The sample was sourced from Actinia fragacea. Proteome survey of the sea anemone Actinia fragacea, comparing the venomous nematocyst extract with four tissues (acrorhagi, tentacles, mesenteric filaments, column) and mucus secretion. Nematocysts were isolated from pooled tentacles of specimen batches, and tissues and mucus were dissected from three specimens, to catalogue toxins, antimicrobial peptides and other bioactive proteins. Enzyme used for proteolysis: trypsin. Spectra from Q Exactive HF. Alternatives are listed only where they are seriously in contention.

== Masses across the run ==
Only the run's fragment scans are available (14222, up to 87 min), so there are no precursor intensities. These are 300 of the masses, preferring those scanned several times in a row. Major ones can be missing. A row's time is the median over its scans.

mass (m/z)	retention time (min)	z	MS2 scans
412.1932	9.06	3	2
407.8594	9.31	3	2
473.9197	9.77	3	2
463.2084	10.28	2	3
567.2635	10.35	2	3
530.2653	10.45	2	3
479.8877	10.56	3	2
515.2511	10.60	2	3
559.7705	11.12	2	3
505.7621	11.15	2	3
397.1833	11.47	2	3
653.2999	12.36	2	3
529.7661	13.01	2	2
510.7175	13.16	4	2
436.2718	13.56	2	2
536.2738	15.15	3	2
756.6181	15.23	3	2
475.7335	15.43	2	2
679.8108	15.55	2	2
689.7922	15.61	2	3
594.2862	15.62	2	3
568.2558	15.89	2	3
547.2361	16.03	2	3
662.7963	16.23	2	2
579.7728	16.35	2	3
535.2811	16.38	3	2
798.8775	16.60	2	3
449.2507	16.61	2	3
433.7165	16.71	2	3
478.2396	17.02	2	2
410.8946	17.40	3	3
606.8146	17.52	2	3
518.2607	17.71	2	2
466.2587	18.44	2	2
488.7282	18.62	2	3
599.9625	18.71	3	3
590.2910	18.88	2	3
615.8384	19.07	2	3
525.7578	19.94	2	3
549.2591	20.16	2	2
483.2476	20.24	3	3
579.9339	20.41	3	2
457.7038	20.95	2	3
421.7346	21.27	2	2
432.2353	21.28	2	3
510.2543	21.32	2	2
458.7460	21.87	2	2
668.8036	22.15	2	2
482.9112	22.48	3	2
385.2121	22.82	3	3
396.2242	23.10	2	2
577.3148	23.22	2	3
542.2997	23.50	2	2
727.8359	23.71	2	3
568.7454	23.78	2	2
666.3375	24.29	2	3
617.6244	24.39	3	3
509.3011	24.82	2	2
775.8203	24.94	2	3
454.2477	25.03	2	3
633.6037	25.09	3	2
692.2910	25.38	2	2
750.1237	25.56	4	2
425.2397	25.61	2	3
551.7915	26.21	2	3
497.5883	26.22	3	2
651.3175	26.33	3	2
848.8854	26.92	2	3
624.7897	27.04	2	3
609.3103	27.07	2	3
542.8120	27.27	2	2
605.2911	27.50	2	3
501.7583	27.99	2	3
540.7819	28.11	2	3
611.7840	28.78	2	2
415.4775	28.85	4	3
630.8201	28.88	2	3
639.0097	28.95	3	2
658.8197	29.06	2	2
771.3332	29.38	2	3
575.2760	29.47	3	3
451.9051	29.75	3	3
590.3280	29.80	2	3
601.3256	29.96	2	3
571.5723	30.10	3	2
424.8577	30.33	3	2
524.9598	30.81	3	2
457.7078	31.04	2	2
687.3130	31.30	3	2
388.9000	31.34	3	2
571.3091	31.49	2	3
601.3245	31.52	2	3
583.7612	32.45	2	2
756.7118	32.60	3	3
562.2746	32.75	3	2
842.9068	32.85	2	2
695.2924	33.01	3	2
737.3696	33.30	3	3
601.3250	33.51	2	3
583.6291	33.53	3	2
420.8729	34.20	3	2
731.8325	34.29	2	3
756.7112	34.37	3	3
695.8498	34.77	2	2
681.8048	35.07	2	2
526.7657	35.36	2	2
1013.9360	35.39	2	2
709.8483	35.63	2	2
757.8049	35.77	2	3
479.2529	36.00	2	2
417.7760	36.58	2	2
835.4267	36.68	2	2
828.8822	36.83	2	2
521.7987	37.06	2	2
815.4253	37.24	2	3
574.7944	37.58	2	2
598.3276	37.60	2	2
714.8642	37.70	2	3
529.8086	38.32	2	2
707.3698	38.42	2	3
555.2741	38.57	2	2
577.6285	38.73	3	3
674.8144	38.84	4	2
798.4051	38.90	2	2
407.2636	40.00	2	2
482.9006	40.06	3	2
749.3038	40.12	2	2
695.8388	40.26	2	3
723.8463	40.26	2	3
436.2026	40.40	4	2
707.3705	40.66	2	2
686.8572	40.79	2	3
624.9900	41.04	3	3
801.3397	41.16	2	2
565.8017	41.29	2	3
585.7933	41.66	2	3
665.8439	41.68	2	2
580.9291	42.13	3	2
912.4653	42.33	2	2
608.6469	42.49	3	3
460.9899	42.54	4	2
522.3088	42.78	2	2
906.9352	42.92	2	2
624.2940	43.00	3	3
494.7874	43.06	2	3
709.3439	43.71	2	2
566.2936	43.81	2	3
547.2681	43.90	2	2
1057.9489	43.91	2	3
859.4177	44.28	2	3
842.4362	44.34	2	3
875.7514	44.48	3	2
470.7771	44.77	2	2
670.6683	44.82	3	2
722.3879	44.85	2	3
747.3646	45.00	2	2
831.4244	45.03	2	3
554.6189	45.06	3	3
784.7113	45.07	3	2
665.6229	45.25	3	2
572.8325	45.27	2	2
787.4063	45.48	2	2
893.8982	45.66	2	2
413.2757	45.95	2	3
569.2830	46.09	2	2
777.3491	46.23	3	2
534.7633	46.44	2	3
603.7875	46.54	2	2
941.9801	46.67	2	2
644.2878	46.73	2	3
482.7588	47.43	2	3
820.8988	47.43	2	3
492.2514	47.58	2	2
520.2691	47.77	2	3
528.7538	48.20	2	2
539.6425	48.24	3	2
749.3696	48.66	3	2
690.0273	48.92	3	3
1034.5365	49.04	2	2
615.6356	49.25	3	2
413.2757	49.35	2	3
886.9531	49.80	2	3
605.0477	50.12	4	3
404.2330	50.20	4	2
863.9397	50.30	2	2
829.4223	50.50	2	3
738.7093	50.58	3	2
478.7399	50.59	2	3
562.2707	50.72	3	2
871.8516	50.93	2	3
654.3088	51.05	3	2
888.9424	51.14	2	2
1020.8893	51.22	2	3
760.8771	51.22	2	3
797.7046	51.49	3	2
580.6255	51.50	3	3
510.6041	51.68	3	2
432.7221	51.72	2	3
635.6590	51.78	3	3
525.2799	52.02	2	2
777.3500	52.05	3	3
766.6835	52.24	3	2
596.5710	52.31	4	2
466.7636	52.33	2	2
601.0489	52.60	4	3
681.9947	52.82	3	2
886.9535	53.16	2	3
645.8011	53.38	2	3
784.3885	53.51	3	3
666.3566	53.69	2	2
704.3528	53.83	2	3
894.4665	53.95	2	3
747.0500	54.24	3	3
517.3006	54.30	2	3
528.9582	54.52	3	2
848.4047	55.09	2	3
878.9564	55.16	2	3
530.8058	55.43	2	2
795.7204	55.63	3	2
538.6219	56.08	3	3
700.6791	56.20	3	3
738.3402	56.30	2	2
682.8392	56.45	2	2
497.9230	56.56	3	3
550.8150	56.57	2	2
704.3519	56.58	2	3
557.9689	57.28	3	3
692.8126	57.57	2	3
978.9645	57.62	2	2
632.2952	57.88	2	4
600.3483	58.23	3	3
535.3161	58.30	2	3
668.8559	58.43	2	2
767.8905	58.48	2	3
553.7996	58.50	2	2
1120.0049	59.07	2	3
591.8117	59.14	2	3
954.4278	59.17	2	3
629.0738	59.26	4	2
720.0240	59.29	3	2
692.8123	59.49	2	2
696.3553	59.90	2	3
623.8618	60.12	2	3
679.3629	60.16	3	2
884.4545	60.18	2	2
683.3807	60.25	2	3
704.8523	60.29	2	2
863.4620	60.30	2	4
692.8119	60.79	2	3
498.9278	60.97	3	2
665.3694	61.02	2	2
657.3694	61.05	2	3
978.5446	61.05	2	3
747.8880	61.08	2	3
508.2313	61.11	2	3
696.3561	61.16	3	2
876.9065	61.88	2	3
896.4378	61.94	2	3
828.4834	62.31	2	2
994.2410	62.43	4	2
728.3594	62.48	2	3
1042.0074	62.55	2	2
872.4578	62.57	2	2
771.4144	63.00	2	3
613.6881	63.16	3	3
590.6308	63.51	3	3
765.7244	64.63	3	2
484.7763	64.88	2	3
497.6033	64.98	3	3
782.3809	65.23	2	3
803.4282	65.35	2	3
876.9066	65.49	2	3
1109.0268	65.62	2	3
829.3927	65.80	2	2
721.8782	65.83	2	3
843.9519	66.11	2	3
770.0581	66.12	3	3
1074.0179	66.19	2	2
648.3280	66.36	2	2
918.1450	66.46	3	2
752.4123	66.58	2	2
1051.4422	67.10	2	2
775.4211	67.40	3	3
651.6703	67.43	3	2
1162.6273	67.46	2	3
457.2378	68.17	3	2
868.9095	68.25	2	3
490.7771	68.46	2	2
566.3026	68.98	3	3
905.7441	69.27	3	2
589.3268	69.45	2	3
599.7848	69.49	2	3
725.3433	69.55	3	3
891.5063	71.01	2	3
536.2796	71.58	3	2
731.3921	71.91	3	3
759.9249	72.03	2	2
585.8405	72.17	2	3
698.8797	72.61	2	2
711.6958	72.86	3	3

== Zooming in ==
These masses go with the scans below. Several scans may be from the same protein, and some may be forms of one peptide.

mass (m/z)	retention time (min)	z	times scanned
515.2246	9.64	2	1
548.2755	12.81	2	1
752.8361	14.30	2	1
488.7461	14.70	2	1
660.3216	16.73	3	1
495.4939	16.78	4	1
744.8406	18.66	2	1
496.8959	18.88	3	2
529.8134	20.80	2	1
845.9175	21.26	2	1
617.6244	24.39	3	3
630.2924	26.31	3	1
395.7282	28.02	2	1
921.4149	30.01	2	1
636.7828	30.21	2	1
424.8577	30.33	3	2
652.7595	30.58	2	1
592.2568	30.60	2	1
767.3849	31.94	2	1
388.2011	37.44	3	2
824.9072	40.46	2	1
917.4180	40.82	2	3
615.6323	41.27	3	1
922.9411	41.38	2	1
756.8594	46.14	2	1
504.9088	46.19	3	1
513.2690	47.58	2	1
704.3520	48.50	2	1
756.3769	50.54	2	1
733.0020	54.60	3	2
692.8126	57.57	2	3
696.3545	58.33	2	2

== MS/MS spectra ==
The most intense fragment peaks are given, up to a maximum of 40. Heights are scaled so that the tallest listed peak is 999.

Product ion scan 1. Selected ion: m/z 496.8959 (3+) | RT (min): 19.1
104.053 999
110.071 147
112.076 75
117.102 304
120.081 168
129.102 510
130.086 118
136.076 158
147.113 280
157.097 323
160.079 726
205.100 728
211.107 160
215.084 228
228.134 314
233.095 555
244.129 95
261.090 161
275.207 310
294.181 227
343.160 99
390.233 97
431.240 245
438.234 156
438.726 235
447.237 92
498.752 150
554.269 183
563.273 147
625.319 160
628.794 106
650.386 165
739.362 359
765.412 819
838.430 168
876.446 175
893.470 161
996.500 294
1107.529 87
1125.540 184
Fragment ions: y1+ 147.11, y2+ 294.18, y3+ 431.24, y5+ 625.32, y6+ 739.36, y7+ 838.43, y9+ 996.50, y9++ 498.75, y10+ 1125.54, y10++ 563.27, y11++ 628.79, b2+ 233.10, y1-H2O+ 129.10, y1-NH3+ 130.09, y10-H2O+ 1107.53, y10-H2O++ 554.27, b2-H2O+ 215.08, a2+ 205.10, ME internal 261.09, Imm-M 104.05, Imm-H 110.07, Imm-F 120.08
Top hit: MTMEGTVNGHHFK
Estimated confidence: firm
From: GFP-like non-fluorescent chromoprotein FP595 (LOC116287602, A0A6P8H3W9, Actinia tenebrosa)

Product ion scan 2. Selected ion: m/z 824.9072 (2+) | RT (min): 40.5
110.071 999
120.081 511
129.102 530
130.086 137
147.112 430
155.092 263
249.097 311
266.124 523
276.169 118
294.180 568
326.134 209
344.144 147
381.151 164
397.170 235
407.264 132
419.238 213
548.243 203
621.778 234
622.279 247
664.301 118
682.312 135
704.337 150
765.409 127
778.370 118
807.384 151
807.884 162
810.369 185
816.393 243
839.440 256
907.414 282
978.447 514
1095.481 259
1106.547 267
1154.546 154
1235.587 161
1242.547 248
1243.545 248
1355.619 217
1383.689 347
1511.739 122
Fragment ions: y1+ 147.11, y2+ 294.18, y3+ 407.26, y7+ 839.44, y12+ 1383.69, y13+ 1511.74, b2+ 266.12, b3+ 381.15, b6+ 682.31, b7+ 810.37, b10+ 1095.48, b10++ 548.24, b11+ 1242.55, b11++ 621.78, b12+ 1355.62, y1-H2O+ 129.10, y1-NH3+ 130.09, y2-H2O+ 276.17, b2-NH3+ 249.10, b6-H2O+ 664.30, prec-NH3++ 816.39, Imm-H 110.07, Imm-F 120.08, b11++ isotope 622.28, b11+ isotope 1243.55
Top hit: HQDTSLQGNNFIFK
Estimated confidence: firm
From: GFP-like non-fluorescent chromoprotein FP595 (LOC116287602, A0A6P8H3W9, Actinia tenebrosa)

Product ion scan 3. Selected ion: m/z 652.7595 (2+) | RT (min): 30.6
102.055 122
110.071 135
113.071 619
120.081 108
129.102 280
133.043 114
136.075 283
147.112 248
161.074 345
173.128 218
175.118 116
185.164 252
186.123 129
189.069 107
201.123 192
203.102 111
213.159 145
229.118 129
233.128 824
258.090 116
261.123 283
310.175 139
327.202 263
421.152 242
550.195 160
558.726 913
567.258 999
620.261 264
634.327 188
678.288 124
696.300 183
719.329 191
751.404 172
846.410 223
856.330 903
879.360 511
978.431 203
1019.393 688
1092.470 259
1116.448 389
Fragment ions: y1+ 147.11, y2+ 310.18, y4+ 567.26, y5+ 696.30, y6+ 856.33, y7+ 1019.39, y8+ 1116.45, y8++ 558.73, b2+ 189.07, y1-H2O+ 129.10, y5-H2O+ 678.29, a2+ 161.07, PY-CO internal 233.13, PC(cam) internal 258.09, PY internal 261.12, PYC(cam) internal 421.15, PYC(cam)E internal 550.20, Imm-E 102.06, Imm-C(cam) 133.04, Imm-Y 136.08
Top hit: GMPYC(cam)EPC(cam)YK
Estimated confidence: firm
From: PDZ and LIM domain protein 5-like isoform X2 (LOC116308055, A0A6P8J3P7, Actinia tenebrosa)

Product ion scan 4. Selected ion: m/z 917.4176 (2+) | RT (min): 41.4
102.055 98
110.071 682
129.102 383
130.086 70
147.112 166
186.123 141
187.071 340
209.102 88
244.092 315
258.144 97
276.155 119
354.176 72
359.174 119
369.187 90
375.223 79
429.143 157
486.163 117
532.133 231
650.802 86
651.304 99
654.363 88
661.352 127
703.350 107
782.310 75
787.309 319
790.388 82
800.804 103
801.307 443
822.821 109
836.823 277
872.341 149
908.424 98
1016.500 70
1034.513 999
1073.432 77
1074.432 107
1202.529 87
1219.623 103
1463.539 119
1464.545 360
Fragment ions: y1+ 147.11, y2+ 276.16, y3+ 375.22, y6+ 661.35, y7+ 790.39, y9+ 1034.51, y11+ 1219.62, y13++ 703.35, b4+ 429.14, b5+ 486.16, y1-H2O+ 129.10, y1-NH3+ 130.09, y2-H2O+ 258.14, y9-H2O+ 1016.50, b8-H2O+ 782.31, GEG internal 244.09, Imm-E 102.06
Top hit: C(pyrocam)VGEGEGKPFEGTQVEK
Estimated confidence: fair
From: a variant or close relative of GFP-like non-fluorescent chromoprotein FP595 (LOC116287602, A0A6P8H3W9, Actinia tenebrosa), if the peptide is right

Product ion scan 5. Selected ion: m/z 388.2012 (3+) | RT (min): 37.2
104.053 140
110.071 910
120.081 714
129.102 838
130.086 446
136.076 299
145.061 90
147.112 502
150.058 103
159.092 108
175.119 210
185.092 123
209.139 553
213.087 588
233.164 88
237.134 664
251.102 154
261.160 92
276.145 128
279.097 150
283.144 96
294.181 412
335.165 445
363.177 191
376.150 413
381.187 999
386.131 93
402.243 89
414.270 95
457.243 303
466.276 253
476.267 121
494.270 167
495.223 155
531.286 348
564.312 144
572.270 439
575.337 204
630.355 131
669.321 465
Fragment ions: y1+ 147.11, y2+ 294.18, y3+ 457.24, y4+ 572.27, y5+ 669.32, y5++ 335.17, b2+ 237.13, b4+ 381.19, b5+ 494.27, y1-H2O+ 129.10, y1-NH3+ 130.09, b4-H2O+ 363.18, a2+ 209.14, a5+ 466.28, SG internal 145.06, PD-CO internal 185.09, PD internal 213.09, DY-CO internal 251.10, DY internal 279.10, PDY internal 376.15, Imm-H 110.07, Imm-F 120.08, Imm-Y 136.08
Top hit: HVSGIPDYFK
Estimated confidence: firm
From: GFP-like non-fluorescent chromoprotein FP595 (LOC116287602, A0A6P8H3W9, Actinia tenebrosa)

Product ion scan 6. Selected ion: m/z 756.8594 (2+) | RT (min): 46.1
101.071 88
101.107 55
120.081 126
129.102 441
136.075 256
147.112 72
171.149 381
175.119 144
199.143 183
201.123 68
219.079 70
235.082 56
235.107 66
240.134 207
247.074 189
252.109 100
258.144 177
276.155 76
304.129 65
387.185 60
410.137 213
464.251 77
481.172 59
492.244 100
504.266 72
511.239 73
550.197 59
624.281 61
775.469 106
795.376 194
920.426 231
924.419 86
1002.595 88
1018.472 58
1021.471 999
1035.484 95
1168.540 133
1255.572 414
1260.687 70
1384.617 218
Fragment ions: y1+ 175.12, y6+ 795.38, y7+ 924.42, y8+ 1021.47, y8++ 511.24, y9+ 1168.54, y10+ 1255.57, y11+ 1384.62, b2+ 258.14, b4+ 492.24, b2-H2O+ 240.13, a1+ 101.11, a4+ 464.25, SF internal 235.11, Imm-F 120.08
Top hit: KESFPEGFTWER
Estimated confidence: firm
From: GFP-like non-fluorescent chromoprotein FP595 (LOC116287602, A0A6P8H3W9, Actinia tenebrosa)

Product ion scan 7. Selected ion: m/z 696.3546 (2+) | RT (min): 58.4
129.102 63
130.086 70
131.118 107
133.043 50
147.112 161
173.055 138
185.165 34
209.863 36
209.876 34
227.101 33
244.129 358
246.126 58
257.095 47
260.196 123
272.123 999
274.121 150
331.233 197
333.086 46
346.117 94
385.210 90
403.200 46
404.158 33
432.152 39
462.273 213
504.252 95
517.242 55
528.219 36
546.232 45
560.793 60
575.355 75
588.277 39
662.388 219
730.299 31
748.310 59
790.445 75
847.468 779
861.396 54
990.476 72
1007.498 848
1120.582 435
Fragment ions: y1+ 147.11, y2+ 260.20, y3+ 331.23, y4+ 462.27, y5+ 575.36, y6+ 662.39, y7+ 790.45, y8+ 847.47, y9+ 1007.50, y9++ 504.25, y10+ 1120.58, y10++ 560.79, b2+ 173.06, b3+ 272.12, b4+ 385.21, y1-H2O+ 129.10, y1-NH3+ 130.09, y9-NH3+ 990.48, a3+ 244.13, LC(cam)-CO internal 246.13, LC(cam) internal 274.12, C(cam)GQ internal 346.12, SLMA internal 403.20, Imm-C(cam) 133.04
Top hit: DGVLC(cam)GQSLMALK
Estimated confidence: firm
From: GFP-like non-fluorescent chromoprotein FP595 (LOC116287602, A0A6P8H3W9, Actinia tenebrosa)

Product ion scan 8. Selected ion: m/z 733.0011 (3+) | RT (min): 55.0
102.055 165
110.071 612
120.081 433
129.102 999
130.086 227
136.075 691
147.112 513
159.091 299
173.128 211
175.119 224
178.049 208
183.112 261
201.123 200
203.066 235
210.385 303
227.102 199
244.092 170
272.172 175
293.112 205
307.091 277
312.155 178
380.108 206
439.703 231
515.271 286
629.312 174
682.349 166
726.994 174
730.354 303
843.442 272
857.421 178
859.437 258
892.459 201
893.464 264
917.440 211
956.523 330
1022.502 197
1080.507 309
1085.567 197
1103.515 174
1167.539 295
Fragment ions: -
Top hit: no confident match

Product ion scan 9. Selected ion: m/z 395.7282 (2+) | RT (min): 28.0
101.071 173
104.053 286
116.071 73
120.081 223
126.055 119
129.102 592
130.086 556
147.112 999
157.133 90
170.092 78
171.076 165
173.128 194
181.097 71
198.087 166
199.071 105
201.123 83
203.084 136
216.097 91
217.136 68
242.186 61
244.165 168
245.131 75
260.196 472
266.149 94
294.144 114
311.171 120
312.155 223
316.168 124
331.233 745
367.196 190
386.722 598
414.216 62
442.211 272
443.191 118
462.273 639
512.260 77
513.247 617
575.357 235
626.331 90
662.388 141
Relative to scan 7, this peptide measures about 601.25 Da lighter. Recurring here: scan 7's y1+, y2+, y3+, y4+, y5+ and y6+.
Fragment ions: y1+ 147.11, y2+ 260.20, y3+ 331.23, y4+ 462.27, y5+ 575.36, y6+ 662.39, b2+ 216.10, y1-H2O+ 129.10, y1-NH3+ 130.09, y2-H2O+ 242.19, b2-H2O+ 198.09, b2-NH3+ 199.07, b3-H2O+ 311.17, b3-NH3+ 312.16, b4-H2O+ 442.21, b4-NH3+ 443.19, b5-H2O+ 513.25, b6-H2O+ 626.33, a1+ 101.07, prec-H2O++ 386.72, SL-CO internal 173.13, SL internal 201.12, MA internal 203.08, LM-CO internal 217.14, LM internal 245.13, LMA internal 316.17, Imm-M 104.05
Top hit: QSLMALK
Estimated confidence: firm
From: GFP-like non-fluorescent chromoprotein FP595 (LOC116287602, A0A6P8H3W9, Actinia tenebrosa)

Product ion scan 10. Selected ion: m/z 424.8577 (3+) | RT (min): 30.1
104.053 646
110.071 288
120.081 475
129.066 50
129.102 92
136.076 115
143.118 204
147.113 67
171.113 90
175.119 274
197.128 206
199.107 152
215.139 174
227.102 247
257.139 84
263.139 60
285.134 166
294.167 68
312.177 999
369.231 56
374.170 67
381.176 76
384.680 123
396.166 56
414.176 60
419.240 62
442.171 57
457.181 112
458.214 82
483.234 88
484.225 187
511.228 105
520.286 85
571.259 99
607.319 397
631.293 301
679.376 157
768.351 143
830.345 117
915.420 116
Fragment ions: y1+ 175.12, y2+ 312.18, y4+ 484.23, y5+ 631.29, y6+ 768.35, y6++ 384.68, y7+ 915.42, y7++ 458.21, y9++ 571.26, y9+++ 381.18, y2-H2O+ 294.17, PE-CO internal 199.11, PE internal 227.10, FH-CO internal 257.14, FH internal 285.13, PEF internal 374.17, EFH-H2O internal 396.17, EFH internal 414.18, HFGD internal 457.18, PEFH internal 511.23, Imm-M 104.05, Imm-H 110.07, Imm-F 120.08
Top hit: MPEFHFGDHR
Estimated confidence: firm
From: GFP-like non-fluorescent chromoprotein FP595 (LOC116287602, A0A6P8H3W9, Actinia tenebrosa)

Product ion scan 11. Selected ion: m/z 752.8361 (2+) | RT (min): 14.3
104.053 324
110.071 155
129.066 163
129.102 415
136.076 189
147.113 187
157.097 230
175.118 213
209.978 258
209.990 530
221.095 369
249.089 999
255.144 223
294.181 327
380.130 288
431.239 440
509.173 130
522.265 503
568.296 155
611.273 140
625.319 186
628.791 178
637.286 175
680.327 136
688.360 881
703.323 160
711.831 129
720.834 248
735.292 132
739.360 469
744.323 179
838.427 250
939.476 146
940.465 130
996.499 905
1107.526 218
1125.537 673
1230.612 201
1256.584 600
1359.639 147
Against scan 1, this peptide measures about 15.99 Da heavier. The peaks in common include that scan's y2+, y3+, y5+, y6+, y7+, y9+, y10+ and y11++. Moved by the same mass: scan 1's b2+ to 249.09.
Fragment ions: y1+ 147.11, y2+ 294.18, y3+ 431.24, y4+ 568.30, y5+ 625.32, y6+ 739.36, y7+ 838.43, y8+ 939.48, y9+ 996.50, y10+ 1125.54, y11+ 1256.58, y11++ 628.79, b2+ 249.09, b3+ 380.13, b4+ 509.17, y1-H2O+ 129.10, y10-H2O+ 1107.53, a2+ 221.10, prec-CH4SO++ 720.83, prec-NH3++ 744.32, Imm-M 104.05, Imm-H 110.07
Top hit: M(ox)TMEGTVNGHHFK
Estimated confidence: firm
From: GFP-like non-fluorescent chromoprotein FP595 (LOC116287602, A0A6P8H3W9, Actinia tenebrosa)

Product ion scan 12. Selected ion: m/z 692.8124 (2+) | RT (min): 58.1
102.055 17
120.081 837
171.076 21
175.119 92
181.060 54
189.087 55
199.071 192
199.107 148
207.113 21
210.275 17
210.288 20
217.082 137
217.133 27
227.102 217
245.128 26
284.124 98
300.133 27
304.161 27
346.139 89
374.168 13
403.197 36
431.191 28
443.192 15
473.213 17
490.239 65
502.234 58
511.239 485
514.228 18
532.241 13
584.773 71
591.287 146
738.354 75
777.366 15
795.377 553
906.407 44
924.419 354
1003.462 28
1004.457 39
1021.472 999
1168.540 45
Against scan 6, this peptide measures about 128.09 Da lighter. Recurring here: that scan's y1+, y6+, y7+, y8+, y8++ and y9+.
Fragment ions: y1+ 175.12, y2+ 304.16, y3+ 490.24, y4+ 591.29, y5+ 738.35, y6+ 795.38, y7+ 924.42, y8+ 1021.47, y8++ 511.24, y9+ 1168.54, y9++ 584.77, b2+ 217.08, y3-NH3+ 473.21, y6-H2O+ 777.37, y7-H2O+ 906.41, y8-H2O+ 1003.46, y8-H2O++ 502.23, b2-H2O+ 199.07, b3-H2O+ 346.14, b4-H2O+ 443.19, a1+ 102.06, a2+ 189.09, PE-CO internal 199.11, FP-CO internal 217.13, PE internal 227.10, FP internal 245.13, PEG internal 284.12, FPE internal 374.17, FPEG internal 431.19, PEGFT internal 532.24, Imm-F 120.08
Top hit: ESFPEGFTWER
Estimated confidence: firm
From: GFP-like non-fluorescent chromoprotein FP595 (LOC116287602, A0A6P8H3W9, Actinia tenebrosa)

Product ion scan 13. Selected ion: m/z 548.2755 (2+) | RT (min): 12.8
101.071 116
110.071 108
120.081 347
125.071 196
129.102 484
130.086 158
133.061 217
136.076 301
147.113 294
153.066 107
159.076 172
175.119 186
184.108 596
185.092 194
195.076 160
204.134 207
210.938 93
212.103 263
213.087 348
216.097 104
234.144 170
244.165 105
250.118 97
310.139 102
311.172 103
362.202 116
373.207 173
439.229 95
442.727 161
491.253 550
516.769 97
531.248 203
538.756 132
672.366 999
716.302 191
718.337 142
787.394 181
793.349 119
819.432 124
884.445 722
Fragment ions: y1+ 147.11, y2+ 234.14, y3+ 362.20, y6+ 672.37, y7+ 787.39, y8+ 884.45, y8++ 442.73, y9++ 491.25, b2+ 212.10, y1-H2O+ 129.10, y1-NH3+ 130.09, b2-NH3+ 195.08, a2+ 184.11, PD-CO internal 185.09, PD internal 213.09, QS internal 216.10, PPD internal 310.14, PNV internal 311.17, PNVQ internal 439.23, Imm-Q 101.07
Top hit: NPPDPNVQSK
Estimated confidence: firm
From: PDZ and LIM domain protein 5-like isoform X2 (LOC116308055, A0A6P8J3P7, Actinia tenebrosa)

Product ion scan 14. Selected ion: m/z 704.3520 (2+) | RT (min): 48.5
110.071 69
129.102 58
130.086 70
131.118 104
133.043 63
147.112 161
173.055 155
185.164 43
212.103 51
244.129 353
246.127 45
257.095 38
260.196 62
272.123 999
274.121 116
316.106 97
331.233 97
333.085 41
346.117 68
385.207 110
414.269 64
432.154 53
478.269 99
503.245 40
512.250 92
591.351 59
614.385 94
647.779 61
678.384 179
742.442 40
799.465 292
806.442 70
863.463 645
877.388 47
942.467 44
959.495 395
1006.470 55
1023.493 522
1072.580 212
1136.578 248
Compared with scan 7, the neutral mass is about 15.99 Da heavier. Recurring here: that scan's b2+, b3+, b4+, y1+, y2+ and y3+. Moved by the same mass: that scan's y4+ to 478.27, y5+ to 591.35, y6+ to 678.38, y7+ to 806.44, y8+ to 863.46.
Fragment ions: y1+ 147.11, y2+ 260.20, y3+ 331.23, y4+ 478.27, y5+ 591.35, y6+ 678.38, y7+ 806.44, y8+ 863.46, y9+ 1023.49, y9++ 512.25, y10+ 1136.58, b2+ 173.06, b3+ 272.12, b4+ 385.21, y1-H2O+ 129.10, y1-NH3+ 130.09, y4-CH4SO+ 414.27, y6-CH4SO+ 614.39, y7-CH4SO+ 742.44, y8-CH4SO+ 799.47, y9-CH4SO+ 959.50, y9-NH3+ 1006.47, y9-H2O++ 503.25, y10-CH4SO+ 1072.58, a3+ 244.13, LC(cam)-CO internal 246.13, LC(cam) internal 274.12, C(cam)GQ internal 346.12, Imm-C(cam) 133.04
Top hit: DGVLC(cam)GQSLM(ox)ALK
Estimated confidence: firm
From: GFP-like non-fluorescent chromoprotein FP595 (LOC116287602, A0A6P8H3W9, Actinia tenebrosa)

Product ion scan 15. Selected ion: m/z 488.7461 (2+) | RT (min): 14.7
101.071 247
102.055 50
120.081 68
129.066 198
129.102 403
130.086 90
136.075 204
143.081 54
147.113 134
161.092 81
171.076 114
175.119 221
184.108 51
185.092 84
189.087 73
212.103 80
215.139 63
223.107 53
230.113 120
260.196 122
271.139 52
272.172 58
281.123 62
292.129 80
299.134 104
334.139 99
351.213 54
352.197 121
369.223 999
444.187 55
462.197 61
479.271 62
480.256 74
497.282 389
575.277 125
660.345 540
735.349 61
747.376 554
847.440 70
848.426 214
Fragment ions: y1+ 175.12, y2+ 272.17, y3+ 369.22, y4+ 497.28, y5+ 660.35, y6+ 747.38, y7+ 848.43, b2+ 129.07, b3+ 230.11, y3-H2O+ 351.21, y3-NH3+ 352.20, y4-H2O+ 479.27, y4-NH3+ 480.26, b3-H2O+ 212.10, b4-H2O+ 299.13, b5-H2O+ 462.20, a2+ 101.07, TS-CO internal 161.09, TS-H2O internal 171.08, TS internal 189.09, YQ internal 292.13, Imm-Y 136.08
Top hit: GATSYQPPR
Estimated confidence: firm
From: PDZ and LIM domain protein 5-like isoform X2 (LOC116308055, A0A6P8J3P7, Actinia tenebrosa)

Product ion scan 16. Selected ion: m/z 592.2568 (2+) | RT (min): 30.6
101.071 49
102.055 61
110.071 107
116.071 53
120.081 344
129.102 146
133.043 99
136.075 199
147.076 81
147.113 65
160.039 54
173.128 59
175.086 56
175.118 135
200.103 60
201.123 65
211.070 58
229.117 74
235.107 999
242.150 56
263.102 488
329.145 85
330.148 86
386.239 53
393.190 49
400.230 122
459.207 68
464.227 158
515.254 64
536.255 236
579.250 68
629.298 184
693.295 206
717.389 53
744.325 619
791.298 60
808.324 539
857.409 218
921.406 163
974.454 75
Fragment ions: y1+ 175.12, y3+ 393.19, y4+ 464.23, y5+ 579.25, y6+ 693.30, y7+ 808.32, y8+ 921.41, b2+ 263.10, y4-CH4SO+ 400.23, y5-CH4SO+ 515.25, y6-CH4SO+ 629.30, y7-CH4SO+ 744.33, y7-NH3+ 791.30, y8-CH4SO+ 857.41, a2+ 235.11, ID-CO internal 201.12, ID internal 229.12, Imm-F 120.08
Top hit: DFIDNDAAM(ox)R
Estimated confidence: firm
From: PDZ and LIM domain protein 5-like isoform X2 (LOC116308055, A0A6P8J3P7, Actinia tenebrosa)

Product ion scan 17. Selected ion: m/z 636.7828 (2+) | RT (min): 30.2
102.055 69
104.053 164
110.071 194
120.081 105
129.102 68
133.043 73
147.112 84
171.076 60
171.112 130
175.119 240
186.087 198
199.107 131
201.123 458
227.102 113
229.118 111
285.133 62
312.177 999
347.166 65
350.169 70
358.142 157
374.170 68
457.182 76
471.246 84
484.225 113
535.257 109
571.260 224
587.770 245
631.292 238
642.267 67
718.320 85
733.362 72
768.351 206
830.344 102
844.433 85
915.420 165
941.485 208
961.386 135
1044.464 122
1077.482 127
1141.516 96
The same neutral mass as scan 10, in a different charge state and at about the same time. Shared peaks include that scan's y1+, y2+, y4+, y5+, y6+, y7+ and y9++.
Fragment ions: y1+ 175.12, y2+ 312.18, y4+ 484.23, y5+ 631.29, y6+ 768.35, y7+ 915.42, y8+ 1044.46, y9+ 1141.52, y9++ 571.26, b3+ 358.14, b5+ 642.27, b8+ 961.39, PE-CO internal 199.11, PE internal 227.10, FH internal 285.13, PEF internal 374.17, HFGD internal 457.18, Imm-E 102.06, Imm-M 104.05, Imm-H 110.07, Imm-F 120.08
Top hit: MPEFHFGDHR
Estimated confidence: firm
From: GFP-like non-fluorescent chromoprotein FP595 (LOC116287602, A0A6P8H3W9, Actinia tenebrosa)

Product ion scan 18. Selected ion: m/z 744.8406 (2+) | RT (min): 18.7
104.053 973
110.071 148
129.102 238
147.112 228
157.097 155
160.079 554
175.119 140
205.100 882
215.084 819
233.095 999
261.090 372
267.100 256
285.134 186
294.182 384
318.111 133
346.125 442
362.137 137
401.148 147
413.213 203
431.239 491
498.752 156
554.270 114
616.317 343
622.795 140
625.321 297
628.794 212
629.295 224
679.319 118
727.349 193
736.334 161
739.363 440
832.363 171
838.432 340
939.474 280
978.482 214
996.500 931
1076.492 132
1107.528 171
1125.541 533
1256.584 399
The same neutral mass as scan 1, at another charge and at about the same time. The peaks in common include scan 1's y3+, y5+, y6+, y7+, y9+, y9++, y10+ and y11++.
Fragment ions: y1+ 147.11, y2+ 294.18, y3+ 431.24, y5+ 625.32, y6+ 739.36, y7+ 838.43, y8+ 939.47, y9+ 996.50, y9++ 498.75, y10+ 1125.54, y11+ 1256.58, y11++ 628.79, y12++ 679.32, b2+ 233.10, y1-H2O+ 129.10, y9-H2O+ 978.48, y10-H2O+ 1107.53, y10-H2O++ 554.27, b2-H2O+ 215.08, b3-H2O+ 346.13, a2+ 205.10, prec-NH3++ 736.33, ME internal 261.09, HF internal 285.13, MEG internal 318.11, TME internal 362.14, Imm-M 104.05, Imm-H 110.07, y11++ isotope 629.30
Top hit: MTMEGTVNGHHFK
Estimated confidence: firm
From: GFP-like non-fluorescent chromoprotein FP595 (LOC116287602, A0A6P8H3W9, Actinia tenebrosa)

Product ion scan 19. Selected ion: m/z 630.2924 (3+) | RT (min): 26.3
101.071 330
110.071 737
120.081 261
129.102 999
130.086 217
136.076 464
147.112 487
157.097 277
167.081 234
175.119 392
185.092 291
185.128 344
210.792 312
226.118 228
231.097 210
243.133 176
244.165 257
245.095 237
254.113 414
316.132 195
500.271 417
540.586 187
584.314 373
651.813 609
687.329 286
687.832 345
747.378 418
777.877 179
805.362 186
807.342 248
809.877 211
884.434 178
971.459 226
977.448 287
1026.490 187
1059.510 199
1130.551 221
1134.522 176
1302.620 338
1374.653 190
Fragment ions: y1+ 175.12, y6+ 584.31, y7+ 747.38, y8+ 884.43, y9+ 971.46, y10+ 1134.52, y12+ 1302.62, y12++ 651.81, y13++ 687.33, b2+ 185.09, b2-H2O+ 167.08, b3-H2O+ 254.11, a2+ 157.10, PM(ox) internal 245.10, PM(ox)A internal 316.13, Imm-H 110.07, Imm-Y 136.08, y13++ isotope 687.83
Top hit: PSSPM(ox)APAYSHYTGGPPR
Estimated confidence: fair
Next best: PSSP(ox)MAPAYSHYTGGPPR (speculative)
These differ only in where the modification sits.
From: PDZ and LIM domain protein 5-like isoform X2 (LOC116308055, A0A6P8J3P7, Actinia tenebrosa)

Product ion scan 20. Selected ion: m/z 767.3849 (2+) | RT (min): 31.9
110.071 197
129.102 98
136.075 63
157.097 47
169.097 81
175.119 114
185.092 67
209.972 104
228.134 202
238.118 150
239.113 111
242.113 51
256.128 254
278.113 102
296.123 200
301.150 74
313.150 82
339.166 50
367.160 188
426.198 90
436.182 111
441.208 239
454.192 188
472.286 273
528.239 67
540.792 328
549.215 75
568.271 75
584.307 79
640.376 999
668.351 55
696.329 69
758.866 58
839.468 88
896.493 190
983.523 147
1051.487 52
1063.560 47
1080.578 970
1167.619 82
Fragment ions: y1+ 175.12, y4+ 472.29, y6+ 640.38, y8+ 839.47, y9+ 896.49, y10+ 983.52, y11+ 1080.58, y11++ 540.79, y12+ 1167.62, y12++ 584.31, y14++ 668.35, b3+ 296.12, b4+ 367.16, b5+ 454.19, y11-NH3+ 1063.56, b3-H2O+ 278.11, b5-H2O+ 436.18, a4+ 339.17, a5+ 426.20, prec-NH3++ 758.87, SP-CO internal 157.10, PA internal 169.10, SP internal 185.09, SPA-H2O internal 238.12, PSG internal 242.11, SPA internal 256.13, PSGA internal 313.15, PSGAQ internal 441.21
Top hit: (pyro)-QSPASPSGAQPAPTVR
Estimated confidence: firm
From: PDZ and LIM domain protein 5-like isoform X2 (LOC116308055, A0A6P8J3P7, Actinia tenebrosa)

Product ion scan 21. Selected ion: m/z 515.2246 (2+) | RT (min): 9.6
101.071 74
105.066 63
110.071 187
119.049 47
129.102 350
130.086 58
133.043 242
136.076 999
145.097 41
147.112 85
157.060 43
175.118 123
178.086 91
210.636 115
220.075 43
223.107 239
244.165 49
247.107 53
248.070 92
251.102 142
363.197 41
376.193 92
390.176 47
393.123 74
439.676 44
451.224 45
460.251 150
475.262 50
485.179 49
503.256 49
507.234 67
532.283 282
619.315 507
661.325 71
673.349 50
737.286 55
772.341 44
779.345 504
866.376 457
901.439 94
Fragment ions: y1+ 175.12, y3+ 376.19, y4+ 475.26, y5+ 532.28, y6+ 619.32, y7+ 779.35, y7++ 390.18, y8+ 866.38, b2+ 251.10, b3-H2O+ 393.12, a2+ 223.11, SC(cam)-CO internal 220.08, SC(cam) internal 248.07, Imm-C(cam) 133.04, Imm-Y 136.08
Top hit: YSC(cam)SGVNSR
Estimated confidence: firm
From: Hemicentin-1-like (LOC116295559, A0A6P8I2Y8, Actinia tenebrosa)

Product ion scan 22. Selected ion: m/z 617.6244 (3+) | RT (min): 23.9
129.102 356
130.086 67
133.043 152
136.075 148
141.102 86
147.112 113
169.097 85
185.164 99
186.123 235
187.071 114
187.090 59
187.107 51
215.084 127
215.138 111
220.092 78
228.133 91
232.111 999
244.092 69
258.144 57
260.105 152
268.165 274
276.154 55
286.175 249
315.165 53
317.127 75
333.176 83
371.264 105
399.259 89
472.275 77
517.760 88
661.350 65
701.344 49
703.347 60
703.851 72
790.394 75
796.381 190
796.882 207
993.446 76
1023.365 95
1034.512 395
Fragment ions: y1+ 147.11, y2+ 276.15, y6+ 661.35, y7+ 790.39, y9+ 1034.51, y9++ 517.76, y13++ 703.35, y15++ 796.38, b2+ 260.11, b3+ 317.13, y1-H2O+ 129.10, y1-NH3+ 130.09, y2-H2O+ 258.14, a1+ 133.04, a2+ 232.11, GK internal 186.12, GE internal 187.07, QV internal 228.13, GEG internal 244.09, EGK internal 315.17, y13++ isotope 703.85, y15++ isotope 796.88
Top hit: C(cam)VGEGEGKPFEGTQVEK
Estimated confidence: firm
From: a variant or close relative of GFP-like non-fluorescent chromoprotein FP595 (LOC116287602, A0A6P8H3W9, Actinia tenebrosa)

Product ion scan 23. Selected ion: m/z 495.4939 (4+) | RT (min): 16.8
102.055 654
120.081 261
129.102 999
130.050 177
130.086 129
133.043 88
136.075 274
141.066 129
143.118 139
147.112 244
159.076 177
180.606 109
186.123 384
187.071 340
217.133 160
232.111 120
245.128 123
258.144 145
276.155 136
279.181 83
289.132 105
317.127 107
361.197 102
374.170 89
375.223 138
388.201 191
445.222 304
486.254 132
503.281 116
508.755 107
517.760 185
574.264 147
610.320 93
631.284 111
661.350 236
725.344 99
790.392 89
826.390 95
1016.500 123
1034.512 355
Against scan 22, this peptide measures about 128.10 Da heavier. Shared peaks include scan 22's y1+, y2+, y6+, y7+, y9+ and y9++. Moved by the same mass: scan 22's b2+ to 388.20 (b3+ here), b3+ to 445.22 (b4+ here).
Fragment ions: y1+ 147.11, y2+ 276.16, y3+ 375.22, y4+ 503.28, y6+ 661.35, y7+ 790.39, y9+ 1034.51, y9++ 517.76, y11++ 610.32, b2+ 289.13, b3+ 388.20, b4+ 445.22, b5+ 574.26, b6+ 631.28, y1-H2O+ 129.10, y1-NH3+ 130.09, y2-H2O+ 258.14, y4-NH3+ 486.25, y9-H2O+ 1016.50, y9-H2O++ 508.76, GT-H2O internal 141.07, GT internal 159.08, GK internal 186.12, GE internal 187.07, PF-CO internal 217.13, PF internal 245.13, C(cam)VG internal 317.13, PFE internal 374.17, Imm-E 102.06, Imm-F 120.08, Imm-C(cam) 133.04
Top hit: KC(cam)VGEGEGKPFEGTQVEK
Estimated confidence: firm
From: a variant or close relative of GFP-like non-fluorescent chromoprotein FP595 (LOC116287602, A0A6P8H3W9, Actinia tenebrosa)

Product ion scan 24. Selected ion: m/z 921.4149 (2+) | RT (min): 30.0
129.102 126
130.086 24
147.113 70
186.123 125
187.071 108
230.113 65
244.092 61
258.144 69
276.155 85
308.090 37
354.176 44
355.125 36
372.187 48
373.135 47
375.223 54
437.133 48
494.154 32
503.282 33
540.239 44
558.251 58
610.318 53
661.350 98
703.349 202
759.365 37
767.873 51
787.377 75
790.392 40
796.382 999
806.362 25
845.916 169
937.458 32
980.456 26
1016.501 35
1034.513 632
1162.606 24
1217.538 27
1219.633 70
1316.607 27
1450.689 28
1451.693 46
Relative to scan 22, the neutral mass is about 9.04 Da lighter. Recurring here: scan 22's y1+, y2+, y6+, y7+, y9+, y13++ and y15++. Moved by the same mass: that scan's b3+ to 308.09.
Fragment ions: y1+ 147.11, y2+ 276.16, y3+ 375.22, y4+ 503.28, y6+ 661.35, y7+ 790.39, y8+ 937.46, y9+ 1034.51, y10+ 1162.61, y11+ 1219.63, y11++ 610.32, y13++ 703.35, y14++ 767.87, y15++ 796.38, y16++ 845.92, b3+ 308.09, b4+ 437.13, b5+ 494.15, y1-H2O+ 129.10, y1-NH3+ 130.09, y2-H2O+ 258.14, y9-H2O+ 1016.50, y14-NH3++ 759.37, y15-H2O++ 787.38, GK internal 186.12, GE internal 187.07, TQ internal 230.11, GEG internal 244.09, GEGK internal 372.19, GEGE internal 373.14
Top hit: C(triox)VGEGEGKPFEGTQVEK
Estimated confidence: good
From: a variant or close relative of GFP-like non-fluorescent chromoprotein FP595 (LOC116287602, A0A6P8H3W9, Actinia tenebrosa)

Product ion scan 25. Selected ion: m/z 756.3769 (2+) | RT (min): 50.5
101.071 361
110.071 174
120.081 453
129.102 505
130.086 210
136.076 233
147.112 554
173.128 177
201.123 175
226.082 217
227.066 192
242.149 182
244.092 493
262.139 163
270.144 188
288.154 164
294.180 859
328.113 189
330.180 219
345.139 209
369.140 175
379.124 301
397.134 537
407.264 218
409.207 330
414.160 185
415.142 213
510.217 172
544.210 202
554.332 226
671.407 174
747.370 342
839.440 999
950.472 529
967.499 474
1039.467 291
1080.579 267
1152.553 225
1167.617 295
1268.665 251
Against scan 2, this peptide measures about 137.06 Da lighter. Recurring here: that scan's y1+, y2+, y3+ and y7+. Moved by the same mass: scan 2's b3+ to 244.09 (b2+ here).
Fragment ions: y1+ 147.11, y2+ 294.18, y3+ 407.26, y4+ 554.33, y7+ 839.44, y8+ 967.50, y9+ 1080.58, y10+ 1167.62, y11+ 1268.67, b2+ 244.09, b3+ 345.14, y1-H2O+ 129.10, y1-NH3+ 130.09, y8-NH3+ 950.47, b2-H2O+ 226.08, b2-NH3+ 227.07, b3-NH3+ 328.11, b4-H2O+ 414.16, b4-NH3+ 415.14, a1+ 101.07, prec-H2O++ 747.37, SL-CO internal 173.13, SL internal 201.12, LQ internal 242.15, Imm-F 120.08
Top hit: QDTSLQGNNFIFK
Estimated confidence: firm
From: GFP-like non-fluorescent chromoprotein FP595 (LOC116287602, A0A6P8H3W9, Actinia tenebrosa)

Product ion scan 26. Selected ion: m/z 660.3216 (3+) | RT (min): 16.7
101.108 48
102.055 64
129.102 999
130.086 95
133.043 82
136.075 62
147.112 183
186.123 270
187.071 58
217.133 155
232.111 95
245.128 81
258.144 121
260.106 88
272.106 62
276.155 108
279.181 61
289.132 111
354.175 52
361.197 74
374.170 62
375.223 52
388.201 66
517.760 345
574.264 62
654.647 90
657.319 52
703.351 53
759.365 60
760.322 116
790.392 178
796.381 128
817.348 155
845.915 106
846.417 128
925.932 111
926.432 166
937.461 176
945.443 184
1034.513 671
The same neutral mass as scan 23, at another charge and at about the same time. Recurring here: scan 23's b3+, b5+, y1+, y2+, y3+, y7+, y9+ and y9++.
Fragment ions: y1+ 147.11, y2+ 276.16, y3+ 375.22, y7+ 790.39, y8+ 937.46, y9+ 1034.51, y9++ 517.76, y13++ 703.35, y15++ 796.38, y16++ 845.92, y17++ 925.93, b2+ 289.13, b3+ 388.20, b5+ 574.26, b7+ 760.32, b8+ 817.35, b9+ 945.44, y1-H2O+ 129.10, y1-NH3+ 130.09, y2-H2O+ 258.14, y14-NH3++ 759.37, b2-NH3+ 272.11, a1+ 101.11, prec-NH3+++ 654.65, GK internal 186.12, GE internal 187.07, PF-CO internal 217.13, C(cam)V-CO internal 232.11, PF internal 245.13, C(cam)V internal 260.11, PFE internal 374.17, Imm-E 102.06, Imm-C(cam) 133.04, y16++ isotope 846.42, y17++ isotope 926.43
Top hit: KC(cam)VGEGEGKPFEGTQVEK
Estimated confidence: firm
From: a variant or close relative of GFP-like non-fluorescent chromoprotein FP595 (LOC116287602, A0A6P8H3W9, Actinia tenebrosa)

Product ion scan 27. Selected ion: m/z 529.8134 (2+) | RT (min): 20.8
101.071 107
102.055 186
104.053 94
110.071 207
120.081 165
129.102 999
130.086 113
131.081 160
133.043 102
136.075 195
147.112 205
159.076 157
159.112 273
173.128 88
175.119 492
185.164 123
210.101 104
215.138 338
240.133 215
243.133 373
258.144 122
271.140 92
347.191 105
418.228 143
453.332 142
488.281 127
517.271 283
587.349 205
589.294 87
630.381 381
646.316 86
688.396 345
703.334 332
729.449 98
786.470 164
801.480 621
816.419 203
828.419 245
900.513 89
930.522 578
Fragment ions: y1+ 147.11, y4+ 488.28, y6+ 688.40, y7+ 801.48, y8+ 930.52, b2+ 258.14, y1-H2O+ 129.10, y1-NH3+ 130.09, b2-H2O+ 240.13, Imm-Q 101.07, Imm-E 102.06
Top hit: KEILSNQVK
Estimated confidence: good
From: Uncharacterized oxidoreductase C24B10.20-like (LOC116301661, A0A6P8IIV3, Actinia tenebrosa)

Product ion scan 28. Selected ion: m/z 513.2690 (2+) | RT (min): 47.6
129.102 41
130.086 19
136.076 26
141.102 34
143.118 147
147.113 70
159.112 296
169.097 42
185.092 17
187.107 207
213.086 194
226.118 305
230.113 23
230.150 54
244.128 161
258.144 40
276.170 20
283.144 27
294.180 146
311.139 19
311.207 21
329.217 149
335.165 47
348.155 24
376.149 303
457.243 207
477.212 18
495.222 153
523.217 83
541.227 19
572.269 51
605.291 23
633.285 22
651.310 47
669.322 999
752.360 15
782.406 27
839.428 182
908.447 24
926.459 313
Compared with scan 5, this peptide measures about 137.06 Da lighter. The peaks in common include scan 5's y1+, y2+, y3+, y4+, y5+ and y5++. Shifted by that mass: that scan's b4+ to 244.13 (b3+ here).
Fragment ions: y1+ 147.11, y2+ 294.18, y3+ 457.24, y4+ 572.27, y5+ 669.32, y5++ 335.17, y6+ 782.41, y7+ 839.43, y8+ 926.46, b2+ 187.11, b3+ 244.13, y1-H2O+ 129.10, y1-NH3+ 130.09, y2-H2O+ 276.17, y5-H2O+ 651.31, y8-H2O+ 908.45, b2-H2O+ 169.10, b3-H2O+ 226.12, a2+ 159.11, PD-CO internal 185.09, PD internal 213.09, SGI internal 258.14, YF-CO internal 283.14, YF internal 311.14, PDY internal 376.15, PDYF internal 523.22, Imm-Y 136.08
Top hit: VSGIPDYFK
Estimated confidence: firm
From: GFP-like non-fluorescent chromoprotein FP595 (LOC116287602, A0A6P8H3W9, Actinia tenebrosa)

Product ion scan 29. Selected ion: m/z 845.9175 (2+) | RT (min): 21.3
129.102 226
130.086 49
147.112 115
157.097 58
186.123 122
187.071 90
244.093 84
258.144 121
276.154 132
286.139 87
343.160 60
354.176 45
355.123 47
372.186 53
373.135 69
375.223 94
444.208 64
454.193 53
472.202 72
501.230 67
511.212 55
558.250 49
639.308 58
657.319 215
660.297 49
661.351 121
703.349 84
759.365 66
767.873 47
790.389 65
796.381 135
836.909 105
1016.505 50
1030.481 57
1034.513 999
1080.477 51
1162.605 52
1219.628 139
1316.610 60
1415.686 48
Against scan 22, the neutral mass is about 160.03 Da lighter. Shared peaks include that scan's y1+, y2+, y6+, y7+, y9+, y13++ and y15++. Shifted by that mass: that scan's b3+ to 157.10 (b2+ here).
Fragment ions: y1+ 147.11, y2+ 276.15, y3+ 375.22, y6+ 661.35, y7+ 790.39, y9+ 1034.51, y10+ 1162.61, y11+ 1219.63, y13++ 703.35, y14++ 767.87, y15++ 796.38, b2+ 157.10, b3+ 286.14, b4+ 343.16, b5+ 472.20, b7+ 657.32, b10+ 1030.48, b13+ 1316.61, b14+ 1415.69, y1-NH3+ 130.09, y9-H2O+ 1016.51, y14-NH3++ 759.37, b5-H2O+ 454.19, b6-H2O+ 511.21, b7-H2O+ 639.31, a2+ 129.10, a3+ 258.14, a5+ 444.21, prec-H2O++ 836.91, GK internal 186.12, GE internal 187.07, GEG internal 244.09, GEGK internal 372.19, GEGE internal 373.14, PFEGTQ internal 660.30
Top hit: VGEGEGKPFEGTQVEK
Estimated confidence: firm
From: a variant or close relative of GFP-like non-fluorescent chromoprotein FP595 (LOC116287602, A0A6P8H3W9, Actinia tenebrosa)

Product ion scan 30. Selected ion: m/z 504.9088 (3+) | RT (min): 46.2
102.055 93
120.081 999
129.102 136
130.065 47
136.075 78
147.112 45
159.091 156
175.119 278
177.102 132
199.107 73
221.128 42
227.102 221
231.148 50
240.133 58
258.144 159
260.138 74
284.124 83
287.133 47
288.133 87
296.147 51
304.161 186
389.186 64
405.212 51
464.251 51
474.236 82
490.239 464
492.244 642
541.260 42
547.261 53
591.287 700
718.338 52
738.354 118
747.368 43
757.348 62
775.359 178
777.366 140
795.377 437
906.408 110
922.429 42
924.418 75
The same neutral mass as scan 6, at another charge and at about the same time. Recurring here: scan 6's b2+, b4+, y1+, y6+ and y7+.
Fragment ions: y1+ 175.12, y2+ 304.16, y3+ 490.24, y4+ 591.29, y4++ 296.15, y5+ 738.35, y6+ 795.38, y7+ 924.42, b2+ 258.14, b4+ 492.24, b6+ 718.34, b7+ 775.36, b8+ 922.43, y2-NH3+ 287.13, y6-H2O+ 777.37, y6-H2O++ 389.19, y7-H2O+ 906.41, b2-H2O+ 240.13, b4-H2O+ 474.24, b7-H2O+ 757.35, a4+ 464.25, a7+ 747.37, PE-CO internal 199.11, PE internal 227.10, TW-CO internal 260.14, PEG internal 284.12, TW internal 288.13, Imm-E 102.06, Imm-F 120.08, Imm-W 159.09
Top hit: KESFPEGFTWER
Estimated confidence: firm
From: GFP-like non-fluorescent chromoprotein FP595 (LOC116287602, A0A6P8H3W9, Actinia tenebrosa)

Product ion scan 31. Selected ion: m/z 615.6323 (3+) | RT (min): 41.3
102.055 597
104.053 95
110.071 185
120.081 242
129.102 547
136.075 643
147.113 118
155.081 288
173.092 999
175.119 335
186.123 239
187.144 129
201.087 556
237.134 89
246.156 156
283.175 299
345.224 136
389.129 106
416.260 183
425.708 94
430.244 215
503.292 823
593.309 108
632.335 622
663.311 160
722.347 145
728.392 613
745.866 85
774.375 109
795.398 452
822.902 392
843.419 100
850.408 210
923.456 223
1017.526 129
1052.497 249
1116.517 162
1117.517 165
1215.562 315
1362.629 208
Fragment ions: y1+ 175.12, y2+ 246.16, y3+ 345.22, y4+ 416.26, y5+ 503.29, y6+ 632.34, y7+ 795.40, y8+ 923.46, y9+ 1052.50, y10+ 1215.56, y11+ 1362.63, y12++ 745.87, y13++ 774.38, y14++ 822.90, b2+ 201.09, a2+ 173.09, PG internal 155.08, GK internal 186.12, PGK internal 283.18, PGKF internal 430.24, PGKFY internal 593.31, PGKFYE internal 722.35, Imm-E 102.06, Imm-F 120.08, Imm-Y 136.08
Top hit: AEPGKFYEQYESAVAR
Estimated confidence: firm
From: GFP-like non-fluorescent chromoprotein FP595 (LOC116287602, A0A6P8H3W9, Actinia tenebrosa)

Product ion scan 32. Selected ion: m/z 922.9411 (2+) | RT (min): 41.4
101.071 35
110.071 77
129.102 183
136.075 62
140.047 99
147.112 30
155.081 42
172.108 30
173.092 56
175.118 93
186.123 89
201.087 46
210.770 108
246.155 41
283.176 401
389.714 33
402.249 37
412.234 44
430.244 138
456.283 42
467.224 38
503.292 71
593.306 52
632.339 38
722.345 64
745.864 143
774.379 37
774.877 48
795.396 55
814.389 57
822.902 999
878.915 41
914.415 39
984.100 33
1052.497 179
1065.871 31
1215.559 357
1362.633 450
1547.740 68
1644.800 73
Same neutral mass as scan 31, at another charge and at about the same time. The peaks in common include that scan's y6+, y7+, y9+, y10+, y11+, y12++, y13++ and y14++.
Fragment ions: y1+ 175.12, y2+ 246.16, y5+ 503.29, y6+ 632.34, y7+ 795.40, y9+ 1052.50, y10+ 1215.56, y11+ 1362.63, y12++ 745.86, y13+ 1547.74, y13++ 774.38, y14+ 1644.80, y14++ 822.90, b2+ 201.09, y14-NH3++ 814.39, y15-NH3++ 878.92, a2+ 173.09, PG internal 155.08, GK internal 186.12, PGK internal 283.18, PGKF internal 430.24, PGKFY internal 593.31, PGKFYE internal 722.35, Imm-Q 101.07, Imm-Y 136.08, y13++ isotope 774.88
Top hit: AEPGKFYEQYESAVAR
Estimated confidence: firm
From: GFP-like non-fluorescent chromoprotein FP595 (LOC116287602, A0A6P8H3W9, Actinia tenebrosa)

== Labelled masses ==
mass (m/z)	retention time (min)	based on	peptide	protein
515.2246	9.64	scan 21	YSC(cam)SGVNSR	Hemicentin-1-like (A0A6P8I2Y8)
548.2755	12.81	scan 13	NPPDPNVQSK	PDZ and LIM domain protein 5-like isoform X2 (A0A6P8J3P7)
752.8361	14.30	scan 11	M(ox)TMEGTVNGHHFK	GFP-like non-fluorescent chromoprotein FP595 (A0A6P8H3W9)
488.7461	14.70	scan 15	GATSYQPPR	PDZ and LIM domain protein 5-like isoform X2 (A0A6P8J3P7)
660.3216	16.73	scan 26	KC(cam)VGEGEGKPFEGTQVEK	a variant or close relative of GFP-like non-fluorescent chromoprotein FP595 (A0A6P8H3W9)
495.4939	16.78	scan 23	KC(cam)VGEGEGKPFEGTQVEK	a variant or close relative of GFP-like non-fluorescent chromoprotein FP595 (A0A6P8H3W9)
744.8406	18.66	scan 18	MTMEGTVNGHHFK	GFP-like non-fluorescent chromoprotein FP595 (A0A6P8H3W9)
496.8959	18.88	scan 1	MTMEGTVNGHHFK	GFP-like non-fluorescent chromoprotein FP595 (A0A6P8H3W9)
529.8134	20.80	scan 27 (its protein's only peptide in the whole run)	KEILSNQVK	Uncharacterized oxidoreductase C24B10.20-like (A0A6P8IIV3) (rests on one peptide)
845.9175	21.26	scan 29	VGEGEGKPFEGTQVEK	a variant or close relative of GFP-like non-fluorescent chromoprotein FP595 (A0A6P8H3W9)
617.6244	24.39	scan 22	C(cam)VGEGEGKPFEGTQVEK	a variant or close relative of GFP-like non-fluorescent chromoprotein FP595 (A0A6P8H3W9)
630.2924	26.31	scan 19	PSSPM(ox)APAYSHYTGGPPR (site uncertain)	PDZ and LIM domain protein 5-like isoform X2 (A0A6P8J3P7)
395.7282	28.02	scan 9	QSLMALK	GFP-like non-fluorescent chromoprotein FP595 (A0A6P8H3W9)
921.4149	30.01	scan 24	C(triox)VGEGEGKPFEGTQVEK	a variant or close relative of GFP-like non-fluorescent chromoprotein FP595 (A0A6P8H3W9)
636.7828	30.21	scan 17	MPEFHFGDHR	GFP-like non-fluorescent chromoprotein FP595 (A0A6P8H3W9)
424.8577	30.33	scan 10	MPEFHFGDHR	GFP-like non-fluorescent chromoprotein FP595 (A0A6P8H3W9)
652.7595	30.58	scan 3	GMPYC(cam)EPC(cam)YK	PDZ and LIM domain protein 5-like isoform X2 (A0A6P8J3P7)
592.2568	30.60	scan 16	DFIDNDAAM(ox)R	PDZ and LIM domain protein 5-like isoform X2 (A0A6P8J3P7)
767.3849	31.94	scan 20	(pyro)-QSPASPSGAQPAPTVR	PDZ and LIM domain protein 5-like isoform X2 (A0A6P8J3P7)
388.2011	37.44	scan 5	HVSGIPDYFK	GFP-like non-fluorescent chromoprotein FP595 (A0A6P8H3W9)
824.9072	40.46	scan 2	HQDTSLQGNNFIFK	GFP-like non-fluorescent chromoprotein FP595 (A0A6P8H3W9)
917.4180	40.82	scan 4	C(pyrocam)VGEGEGKPFEGTQVEK (uncertain)	a variant or close relative of GFP-like non-fluorescent chromoprotein FP595 (A0A6P8H3W9), if the peptide is right
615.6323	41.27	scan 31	AEPGKFYEQYESAVAR	GFP-like non-fluorescent chromoprotein FP595 (A0A6P8H3W9)
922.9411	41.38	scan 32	AEPGKFYEQYESAVAR	GFP-like non-fluorescent chromoprotein FP595 (A0A6P8H3W9)
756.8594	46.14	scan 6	KESFPEGFTWER	GFP-like non-fluorescent chromoprotein FP595 (A0A6P8H3W9)
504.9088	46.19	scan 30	KESFPEGFTWER	GFP-like non-fluorescent chromoprotein FP595 (A0A6P8H3W9)
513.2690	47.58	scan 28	VSGIPDYFK	GFP-like non-fluorescent chromoprotein FP595 (A0A6P8H3W9)
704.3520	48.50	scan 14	DGVLC(cam)GQSLM(ox)ALK	GFP-like non-fluorescent chromoprotein FP595 (A0A6P8H3W9)
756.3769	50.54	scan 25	QDTSLQGNNFIFK	GFP-like non-fluorescent chromoprotein FP595 (A0A6P8H3W9)
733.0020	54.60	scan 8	unknown	-
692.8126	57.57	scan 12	ESFPEGFTWER	GFP-like non-fluorescent chromoprotein FP595 (A0A6P8H3W9)
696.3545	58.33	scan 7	DGVLC(cam)GQSLMALK	GFP-like non-fluorescent chromoprotein FP595 (A0A6P8H3W9)

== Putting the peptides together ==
- Scans 1, 2, 5, 6, 7, 9, 10, 11, 12, 14, 17, 18, 22, 23, 24, 25, 26, 28, 29, 30, 31 and 32: 14 peptides of GFP-like non-fluorescent chromoprotein FP595 (LOC116287602, A0A6P8H3W9, Actinia tenebrosa) or of its close relatives. Scan 4 may belong here too.
- Scans 3, 13, 15, 16, 19 and 20: 6 peptides of PDZ and LIM domain protein 5-like isoform X2 (LOC116308055, A0A6P8J3P7, Actinia tenebrosa). These scans cover residues 121-145, 155-172, 181-190, 228-237 and 515-524 of its 586 residues.